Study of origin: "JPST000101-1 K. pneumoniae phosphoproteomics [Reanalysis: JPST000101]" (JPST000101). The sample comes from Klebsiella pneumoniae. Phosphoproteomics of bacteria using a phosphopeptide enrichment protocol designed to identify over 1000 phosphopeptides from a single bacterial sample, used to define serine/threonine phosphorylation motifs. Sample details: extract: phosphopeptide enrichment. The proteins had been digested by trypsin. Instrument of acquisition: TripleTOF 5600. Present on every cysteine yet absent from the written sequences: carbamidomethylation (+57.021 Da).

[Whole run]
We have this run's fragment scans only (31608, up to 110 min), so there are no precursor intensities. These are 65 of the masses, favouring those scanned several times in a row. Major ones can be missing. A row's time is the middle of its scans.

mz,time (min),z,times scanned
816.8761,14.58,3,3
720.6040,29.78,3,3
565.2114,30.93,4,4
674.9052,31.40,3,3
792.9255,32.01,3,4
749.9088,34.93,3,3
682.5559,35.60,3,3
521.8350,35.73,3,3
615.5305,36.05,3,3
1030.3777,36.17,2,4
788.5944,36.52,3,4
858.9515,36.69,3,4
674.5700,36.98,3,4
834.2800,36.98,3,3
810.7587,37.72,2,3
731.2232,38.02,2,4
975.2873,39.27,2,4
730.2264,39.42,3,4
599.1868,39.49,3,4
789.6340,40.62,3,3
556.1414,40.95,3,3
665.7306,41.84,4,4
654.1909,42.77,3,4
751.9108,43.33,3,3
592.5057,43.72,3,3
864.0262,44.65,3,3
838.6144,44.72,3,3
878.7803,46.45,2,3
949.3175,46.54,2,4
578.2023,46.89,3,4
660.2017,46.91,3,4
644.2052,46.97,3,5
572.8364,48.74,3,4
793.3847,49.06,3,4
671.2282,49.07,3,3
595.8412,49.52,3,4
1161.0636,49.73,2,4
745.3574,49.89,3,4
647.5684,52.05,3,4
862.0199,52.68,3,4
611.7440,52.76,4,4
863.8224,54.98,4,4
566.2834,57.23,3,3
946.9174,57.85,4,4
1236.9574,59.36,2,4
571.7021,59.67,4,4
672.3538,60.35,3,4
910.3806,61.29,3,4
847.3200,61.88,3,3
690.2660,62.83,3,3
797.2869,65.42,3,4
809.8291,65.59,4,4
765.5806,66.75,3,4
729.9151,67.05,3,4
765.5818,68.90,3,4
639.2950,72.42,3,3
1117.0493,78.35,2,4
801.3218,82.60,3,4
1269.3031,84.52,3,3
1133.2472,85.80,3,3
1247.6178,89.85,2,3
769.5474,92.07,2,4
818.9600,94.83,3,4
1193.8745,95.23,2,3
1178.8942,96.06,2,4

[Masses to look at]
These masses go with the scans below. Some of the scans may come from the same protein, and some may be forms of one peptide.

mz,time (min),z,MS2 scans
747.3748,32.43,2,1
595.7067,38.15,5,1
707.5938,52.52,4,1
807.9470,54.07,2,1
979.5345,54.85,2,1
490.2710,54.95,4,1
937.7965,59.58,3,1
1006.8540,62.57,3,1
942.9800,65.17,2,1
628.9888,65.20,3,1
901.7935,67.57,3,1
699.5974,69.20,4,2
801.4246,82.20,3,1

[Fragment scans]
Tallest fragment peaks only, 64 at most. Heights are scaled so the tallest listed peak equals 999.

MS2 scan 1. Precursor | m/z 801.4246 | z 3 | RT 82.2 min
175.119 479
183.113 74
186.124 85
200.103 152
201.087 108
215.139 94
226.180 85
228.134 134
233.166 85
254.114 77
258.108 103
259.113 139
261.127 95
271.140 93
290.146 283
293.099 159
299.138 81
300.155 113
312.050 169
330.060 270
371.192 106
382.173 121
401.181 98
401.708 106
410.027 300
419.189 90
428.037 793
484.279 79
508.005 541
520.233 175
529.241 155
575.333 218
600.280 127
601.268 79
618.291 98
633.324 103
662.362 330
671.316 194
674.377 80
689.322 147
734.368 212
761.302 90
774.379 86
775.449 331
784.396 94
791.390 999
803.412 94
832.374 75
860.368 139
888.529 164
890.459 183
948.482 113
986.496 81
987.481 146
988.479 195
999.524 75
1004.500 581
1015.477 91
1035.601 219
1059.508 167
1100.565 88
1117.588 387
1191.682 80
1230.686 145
Call: EAAQFAAIADALLINVGTLTEDR
Conf.: 0.99
Source protein: Hydroxyethylthiazole kinase (thiM, A6TBJ8)
Explained peaks:
- 175.119: y1
- 200.103: AQ internal
- 201.087: b2
- 215.139: TL internal
- 228.134: IN internal
- 254.114: b3-18
- 258.108: ADA internal
- 271.140: AAQ internal
- 290.146: y2
- 300.155: IAD internal
- 371.192: AIAD internal
- 382.173: b4-18
- 401.181: y3-18
- 419.189: y3
- 520.233: y4
- 529.241: b5-18
- 600.280: b6-18
- 601.268: b6-17
- 618.291: b6
- 633.324: y5
- 671.316: b7-18
- 689.322: b7
- 734.368: y6
- 784.396: b8-18
- 791.390: y7
- 890.459: y8
- 986.496: y9-18
- 987.481: y9-17
- 988.479: b10
- 1004.500: y9
- 1059.508: b11
- 1100.565: y10-17
- 1117.588: y10

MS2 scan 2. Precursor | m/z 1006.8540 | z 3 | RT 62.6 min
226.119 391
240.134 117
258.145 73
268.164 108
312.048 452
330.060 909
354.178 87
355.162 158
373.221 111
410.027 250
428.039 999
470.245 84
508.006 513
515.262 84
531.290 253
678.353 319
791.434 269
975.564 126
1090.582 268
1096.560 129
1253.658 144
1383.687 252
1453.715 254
Call: AGGKTQNAPVATPQELAEYDAIIFGTPTR via the M+2 peak
Conf.: 0.90
Source protein: NAD(P)H dehydrogenase (quinone) (wrbA, A0A927HSP7)
Explained peaks:
- 268.164: APV internal
- 355.162: PQE internal
- 373.221: y3
- 531.290: y5
- 678.353: y6
- 791.434: y7
- 975.564: y9
- 1090.582: y10
- 1096.560: b12
- 1253.658: y11
- 1453.715: y13

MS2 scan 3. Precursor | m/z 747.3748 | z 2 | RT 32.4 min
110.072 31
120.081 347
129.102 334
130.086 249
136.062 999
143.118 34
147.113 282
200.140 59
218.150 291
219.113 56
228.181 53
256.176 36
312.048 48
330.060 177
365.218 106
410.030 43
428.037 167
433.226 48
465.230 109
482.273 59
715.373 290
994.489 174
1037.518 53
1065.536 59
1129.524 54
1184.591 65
Call: RVPETM[+15.9949]QAEAFAK
Conf.: 0.99
Source protein: NAD(P)H dehydrogenase (quinone) (wrbA, A0A927HSP7)
Explained peaks:
- 120.081: imm. F
- 129.102: y1-18
- 130.086: y1-17
- 147.113: y1
- 200.140: y2-18
- 218.150: y2
- 228.181: a2
- 256.176: b2
- 365.218: y3
- 465.230: b8^2
- 482.273: b4
- 715.373: prec-64^2
- 994.489: b9-64
- 1065.536: b10-64
- 1129.524: b10

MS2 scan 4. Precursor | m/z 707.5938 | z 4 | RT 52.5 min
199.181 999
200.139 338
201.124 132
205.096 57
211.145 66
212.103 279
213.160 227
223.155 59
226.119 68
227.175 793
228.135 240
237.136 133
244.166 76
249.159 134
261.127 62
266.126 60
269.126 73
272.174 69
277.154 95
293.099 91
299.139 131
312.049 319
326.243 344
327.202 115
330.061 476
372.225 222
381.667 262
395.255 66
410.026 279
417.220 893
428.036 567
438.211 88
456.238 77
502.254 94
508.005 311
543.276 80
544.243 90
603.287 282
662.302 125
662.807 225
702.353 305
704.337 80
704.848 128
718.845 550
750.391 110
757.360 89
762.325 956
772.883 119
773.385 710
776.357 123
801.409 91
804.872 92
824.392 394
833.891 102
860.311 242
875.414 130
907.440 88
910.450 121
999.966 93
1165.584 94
Call: ILVLYYSM[+15.9949]YGHIETM[+15.9949]AHAVADGANR
Conf.: 0.90
Source protein: NAD(P)H dehydrogenase (quinone) (wrbA, A0A927HSP7)
Explained peaks:
- 199.181: a2
- 227.175: b2
- 326.243: b3
- 417.220: y4
- 603.287: y6
- 702.353: y7
- 772.883: y15-64^2
- 773.385: y8
- 804.872: y15^2
- 824.392: y16-18^2
- 910.450: y9

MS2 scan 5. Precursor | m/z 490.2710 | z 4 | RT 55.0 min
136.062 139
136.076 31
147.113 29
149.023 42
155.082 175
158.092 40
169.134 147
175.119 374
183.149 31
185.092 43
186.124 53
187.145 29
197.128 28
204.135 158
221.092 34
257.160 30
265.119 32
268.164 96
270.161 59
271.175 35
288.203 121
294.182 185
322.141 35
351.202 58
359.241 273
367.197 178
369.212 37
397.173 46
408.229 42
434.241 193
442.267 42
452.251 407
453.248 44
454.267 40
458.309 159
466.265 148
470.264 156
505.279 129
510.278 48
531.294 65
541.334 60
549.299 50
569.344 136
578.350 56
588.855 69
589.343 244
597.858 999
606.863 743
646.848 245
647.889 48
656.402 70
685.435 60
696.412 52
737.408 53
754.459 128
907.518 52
Call: GPLTTPVGGGIRS[+79.9663]LNVALR
Conf.: 0.65
Lower-ranked matches: GPLTT[+79.9663]PVGGGIRSLNVALR (prob. 0.30)
These differ only in where the modification sits.
Source protein: Isocitrate dehydrogenase [NADP] (icd, F1DFL4)
Explained peaks under the best match:
- 155.082: b2
- 158.092: y1-17
- 169.134: PV-28 internal
- 175.119: y1
- 197.128: PV internal
- 268.164: b3
- 271.175: y2-17
- 288.203: y2
- 351.202: b4-18
- 359.241: y3
- 369.212: b4
- 442.267: a5
- 452.251: b5-18
- 458.309: y4
- 470.264: b5
- 549.299: b6-18
- 569.344: y11-98^2
- 597.858: y12-98^2
- 646.848: y12^2
- 685.435: y6
- 754.459: y7-98

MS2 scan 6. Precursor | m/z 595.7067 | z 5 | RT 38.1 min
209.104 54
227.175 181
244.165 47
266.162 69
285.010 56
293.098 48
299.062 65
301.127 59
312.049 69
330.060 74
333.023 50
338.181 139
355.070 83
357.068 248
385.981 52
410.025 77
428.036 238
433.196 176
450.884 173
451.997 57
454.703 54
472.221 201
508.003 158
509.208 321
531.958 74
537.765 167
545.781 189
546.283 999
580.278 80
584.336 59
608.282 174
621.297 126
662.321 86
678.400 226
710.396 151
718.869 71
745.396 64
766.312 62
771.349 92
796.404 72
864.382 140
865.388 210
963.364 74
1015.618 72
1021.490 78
Call: HGGQEVYHIHM[+15.9949]HLLGGRPLGPM[+15.9949]LAHKG
Conf.: 0.60
Source protein: Purine nucleoside phosphoramidase (hinT, A0AAW8AD48), if the peptide is right
Explained peaks:
- 454.703: b8^2
- 509.208: b5
- 608.282: b6
- 678.400: y14-64^2
- 710.396: y14^2
- 771.349: b7
- 1021.490: b9

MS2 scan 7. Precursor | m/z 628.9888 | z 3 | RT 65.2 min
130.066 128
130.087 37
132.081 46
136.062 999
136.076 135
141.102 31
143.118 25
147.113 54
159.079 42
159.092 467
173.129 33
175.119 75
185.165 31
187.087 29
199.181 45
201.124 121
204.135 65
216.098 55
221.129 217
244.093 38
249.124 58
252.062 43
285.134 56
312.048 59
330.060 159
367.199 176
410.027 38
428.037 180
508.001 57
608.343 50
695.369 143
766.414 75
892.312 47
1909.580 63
Call: TFLDQTGGLWASGALYGK
Conf.: 0.90
Source protein: NAD(P)H dehydrogenase (quinone) (wrbA, A0A927HSP7)
Explained peaks:
- 130.087: y1-17
- 136.076: imm. Y
- 147.113: y1
- 159.092: imm. W
- 204.135: y2
- 216.098: TGG internal
- 221.129: a2
- 249.124: b2
- 367.199: y3
- 608.343: y6
- 695.369: y7
- 766.414: y8

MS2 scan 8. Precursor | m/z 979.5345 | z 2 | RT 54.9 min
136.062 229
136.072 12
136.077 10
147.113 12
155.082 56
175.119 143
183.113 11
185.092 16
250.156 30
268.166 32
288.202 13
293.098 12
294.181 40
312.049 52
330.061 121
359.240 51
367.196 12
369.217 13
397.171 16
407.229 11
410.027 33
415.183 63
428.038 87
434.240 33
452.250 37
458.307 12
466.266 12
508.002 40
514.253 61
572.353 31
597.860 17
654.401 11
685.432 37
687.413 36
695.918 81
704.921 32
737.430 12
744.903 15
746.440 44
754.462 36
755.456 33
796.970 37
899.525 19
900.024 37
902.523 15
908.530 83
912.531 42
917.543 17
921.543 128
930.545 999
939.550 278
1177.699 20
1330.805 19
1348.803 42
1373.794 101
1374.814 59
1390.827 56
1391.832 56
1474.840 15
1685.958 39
Call: GPLTTPVGGGIRS[+79.9663]LNVALR
Conf.: 0.99
Source protein: Isocitrate dehydrogenase [NADP] (icd, F1DFL4)
Explained peaks:
- 155.082: b2
- 175.119: y1
- 250.156: b3-18
- 268.166: b3
- 288.202: y2
- 359.240: y3
- 369.217: b4
- 452.250: b5-18
- 458.307: y4
- 572.353: y5
- 597.860: y12-98^2
- 685.432: y6
- 695.918: y14-98^2
- 744.903: y14^2
- 746.440: y15-98^2
- 754.462: y7-98
- 796.970: y16-98^2
- 930.545: prec-98^2
- 1390.827: y14-98
- 1391.832: y14-98 13C
- 1685.958: b18-98

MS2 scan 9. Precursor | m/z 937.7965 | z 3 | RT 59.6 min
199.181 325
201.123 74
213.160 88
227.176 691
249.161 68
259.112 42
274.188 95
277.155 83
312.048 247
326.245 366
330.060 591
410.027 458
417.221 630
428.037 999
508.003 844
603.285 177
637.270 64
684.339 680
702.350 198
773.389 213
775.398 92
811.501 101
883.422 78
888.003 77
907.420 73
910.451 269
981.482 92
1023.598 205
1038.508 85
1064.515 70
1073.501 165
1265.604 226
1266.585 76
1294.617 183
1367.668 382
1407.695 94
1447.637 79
Relative to scan 4, the neutral mass is about 15.98 Da lighter. Recurring here: scan 4's b2, b3, y4, y6, y7, y8 and y9.
Call: ILVLYYSMYGHIETM[+15.9949]AHAVADGANR
Conf.: 0.60
Lower-ranked matches: ILVLYYSM[+15.9949]YGHIETMAHAVADGANR (prob. 0.25)
These differ only in where the modification sits.
Source protein: NAD(P)H dehydrogenase (quinone) (wrbA, A0A927HSP7)
Explained peaks under the best match:
- 199.181: a2
- 227.176: b2
- 326.245: b3
- 417.221: y4
- 603.285: y6
- 684.339: y7-18
- 702.350: y7
- 773.389: y8
- 910.451: y9
- 981.482: y10
- 1294.617: y13-64
- 1407.695: y14-64

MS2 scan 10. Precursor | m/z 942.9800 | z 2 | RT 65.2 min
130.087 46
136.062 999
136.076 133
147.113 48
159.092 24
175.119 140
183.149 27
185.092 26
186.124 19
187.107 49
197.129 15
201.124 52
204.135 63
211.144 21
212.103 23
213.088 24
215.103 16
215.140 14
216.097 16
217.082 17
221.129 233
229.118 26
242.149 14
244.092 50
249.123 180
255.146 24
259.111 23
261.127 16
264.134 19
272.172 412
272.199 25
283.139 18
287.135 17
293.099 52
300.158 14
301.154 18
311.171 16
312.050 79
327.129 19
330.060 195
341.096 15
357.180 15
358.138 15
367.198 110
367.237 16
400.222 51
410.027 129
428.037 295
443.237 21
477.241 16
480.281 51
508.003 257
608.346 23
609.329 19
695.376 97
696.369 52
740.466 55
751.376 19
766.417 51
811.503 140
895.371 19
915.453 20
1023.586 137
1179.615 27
Same neutral mass as scan 7, at another charge and at about the same time. The peaks in common include that scan's b2, y1, y2, y3, y6, y7 and y8.
Call: TFLDQTGGLWASGALYGK
Conf.: 0.99
Source protein: NAD(P)H dehydrogenase (quinone) (wrbA, A0A927HSP7)
Explained peaks:
- 130.087: y1-17
- 136.076: imm. Y
- 147.113: y1
- 159.092: imm. W
- 186.124: y2-18
- 187.107: y2-17
- 204.135: y2
- 216.097: TGG internal
- 221.129: a2
- 242.149: GAL internal
- 249.123: b2
- 287.135: QTG internal
- 357.180: LDQ internal
- 367.198: y3
- 477.241: b4
- 480.281: y4
- 608.346: y6
- 695.376: y7
- 766.417: y8
- 915.453: b9-18
- 1179.615: y12

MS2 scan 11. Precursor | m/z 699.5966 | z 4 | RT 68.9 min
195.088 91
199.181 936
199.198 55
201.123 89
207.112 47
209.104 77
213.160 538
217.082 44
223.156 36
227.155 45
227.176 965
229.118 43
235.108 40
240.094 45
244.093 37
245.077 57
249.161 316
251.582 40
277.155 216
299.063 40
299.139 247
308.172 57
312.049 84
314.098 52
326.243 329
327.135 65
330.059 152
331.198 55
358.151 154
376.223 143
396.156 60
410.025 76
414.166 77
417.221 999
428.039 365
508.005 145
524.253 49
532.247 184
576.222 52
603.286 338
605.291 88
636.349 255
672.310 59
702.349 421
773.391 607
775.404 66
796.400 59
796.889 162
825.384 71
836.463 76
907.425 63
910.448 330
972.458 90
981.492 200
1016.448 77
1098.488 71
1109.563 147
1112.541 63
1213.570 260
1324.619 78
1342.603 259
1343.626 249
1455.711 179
Compared with scan 4, the neutral mass is about 31.99 Da lighter. The peaks in common include scan 4's b2, b3, y4, y6, y7, y8 and y9.
Call: ILVLYYSMYGHIETMAHAVADGANR
Conf.: 0.99
Source protein: NAD(P)H dehydrogenase (quinone) (wrbA, A0A927HSP7)
Explained peaks:
- 195.088: GH internal
- 199.181: a2
- 209.104: AH internal
- 213.160: LV internal
- 227.176: b2
- 244.093: ADG internal
- 249.161: LY-28 internal
- 277.155: LY internal
- 299.139: YY-28 internal
- 308.172: GHI internal
- 326.243: b3
- 327.135: YY internal
- 358.151: YGH internal
- 376.223: VLY internal
- 396.156: YYS-18 internal
- 414.166: YYS internal
- 417.221: y4
- 532.247: y5
- 603.286: y6
- 702.349: y7
- 773.391: y8
- 796.889: y15^2
- 825.384: y16^2
- 910.448: y9
- 972.458: y18^2
- 981.492: y10
- 1112.541: y11
- 1213.570: y12
- 1324.619: y13-18
- 1342.603: y13
- 1455.711: y14

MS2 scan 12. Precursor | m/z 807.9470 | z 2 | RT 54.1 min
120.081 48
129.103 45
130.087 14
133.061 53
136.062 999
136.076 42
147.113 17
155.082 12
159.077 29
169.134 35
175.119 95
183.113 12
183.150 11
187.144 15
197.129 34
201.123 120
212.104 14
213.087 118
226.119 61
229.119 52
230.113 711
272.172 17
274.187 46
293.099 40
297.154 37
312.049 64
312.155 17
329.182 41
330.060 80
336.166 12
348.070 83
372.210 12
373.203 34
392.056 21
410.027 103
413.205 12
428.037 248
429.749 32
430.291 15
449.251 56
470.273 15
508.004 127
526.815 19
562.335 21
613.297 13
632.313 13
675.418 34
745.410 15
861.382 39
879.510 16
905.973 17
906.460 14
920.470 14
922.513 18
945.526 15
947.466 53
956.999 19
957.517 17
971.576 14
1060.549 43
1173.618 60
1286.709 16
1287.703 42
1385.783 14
Call: DISPQAPTHILIVPN
Conf.: 0.98
Source protein: Purine nucleoside phosphoramidase (hinT, A0AAW8AD48)
Explained peaks:
- 133.061: y1
- 201.123: a2
- 212.104: y2-18
- 213.087: y2-17
- 229.119: b2
- 230.113: y2
- 297.154: PQA internal
- 312.155: y3-17
- 329.182: y3
- 336.166: PTH internal
- 413.205: b4
- 449.251: PTHI internal
- 562.335: PTHIL internal
- 632.313: PQAPTH internal
- 675.418: PTHILI internal
- 947.466: b9
- 1060.549: b10
- 1173.618: b11
- 1286.709: b12
- 1385.783: b13

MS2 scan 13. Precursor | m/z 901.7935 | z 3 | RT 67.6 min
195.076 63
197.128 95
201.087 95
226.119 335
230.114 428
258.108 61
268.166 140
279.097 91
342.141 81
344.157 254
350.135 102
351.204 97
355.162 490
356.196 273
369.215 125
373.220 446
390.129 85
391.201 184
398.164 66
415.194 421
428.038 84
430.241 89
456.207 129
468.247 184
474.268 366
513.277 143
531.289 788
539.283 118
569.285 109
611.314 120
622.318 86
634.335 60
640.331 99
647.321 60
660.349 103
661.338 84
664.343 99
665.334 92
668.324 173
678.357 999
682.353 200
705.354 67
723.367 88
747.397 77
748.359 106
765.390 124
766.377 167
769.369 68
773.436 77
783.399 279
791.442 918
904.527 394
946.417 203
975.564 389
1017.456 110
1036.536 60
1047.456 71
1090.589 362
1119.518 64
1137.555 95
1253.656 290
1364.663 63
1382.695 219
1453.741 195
Call: TQNAPVATPQELAEYDAIIFGTPTR
Conf.: 0.99
Source protein: NAD(P)H dehydrogenase (quinone) (wrbA, A0A927HSP7)
Explained peaks:
- 197.128: PV internal
- 201.087: AE internal
- 226.119: PQ internal
- 230.114: b2
- 258.108: QE internal
- 268.166: APV internal
- 279.097: YD internal
- 344.157: b3
- 350.135: YDA internal
- 355.162: PQE internal
- 356.196: y3-17
- 369.215: PVAT internal
- 373.220: y3
- 398.164: b4-17
- 415.194: b4
- 456.207: TPQE internal
- 468.247: PQEL internal
- 474.268: y4
- 513.277: y5-18
- 531.289: y5
- 539.283: PQELA internal
- 611.314: b6
- 660.349: y6-18
- 664.343: b7-18
- 668.324: PQELAE internal
- 678.357: y6
- 682.353: b7
- 765.390: b8-18
- 766.377: b8-17
- 773.436: y7-18
- 783.399: b8
- 791.442: y7
- 904.527: y8
- 975.564: y9
- 1090.589: y10
- 1137.555: b11
- 1253.656: y11
- 1382.695: y12
- 1453.741: y13

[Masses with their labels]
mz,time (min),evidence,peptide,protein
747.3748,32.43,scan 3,RVPETM[+15.9949]QAEAFAK,wrbA
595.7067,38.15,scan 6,HGGQEVYHIHM[+15.9949]HLLGGRPLGPM[+15.9949]LAHKG (uncertain),"hinT, if the peptide is right"
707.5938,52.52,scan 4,ILVLYYSM[+15.9949]YGHIETM[+15.9949]AHAVADGANR,wrbA
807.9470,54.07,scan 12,DISPQAPTHILIVPN,hinT
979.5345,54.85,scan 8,GPLTTPVGGGIRS[+79.9663]LNVALR,icd
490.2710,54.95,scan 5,GPLTTPVGGGIRS[+79.9663]LNVALR (site uncertain),icd
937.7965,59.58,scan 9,ILVLYYSMYGHIETM[+15.9949]AHAVADGANR (site uncertain),wrbA
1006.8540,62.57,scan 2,AGGKTQNAPVATPQELAEYDAIIFGTPTR via the M+2 peak,wrbA
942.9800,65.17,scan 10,TFLDQTGGLWASGALYGK,wrbA
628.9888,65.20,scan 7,TFLDQTGGLWASGALYGK,wrbA
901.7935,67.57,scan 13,TQNAPVATPQELAEYDAIIFGTPTR,wrbA
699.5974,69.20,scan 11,ILVLYYSMYGHIETMAHAVADGANR,wrbA
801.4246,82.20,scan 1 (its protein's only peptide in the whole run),EAAQFAAIADALLINVGTLTEDR,thiM (rests on one peptide)

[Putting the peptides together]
- Scans 2, 3, 4, 7, 9, 10, 11 and 13: 5 peptides of NAD(P)H dehydrogenase (quinone) (wrbA, A0A927HSP7). These scans cover residues 4-28, 38-79 and 89-106 of its 199 residues.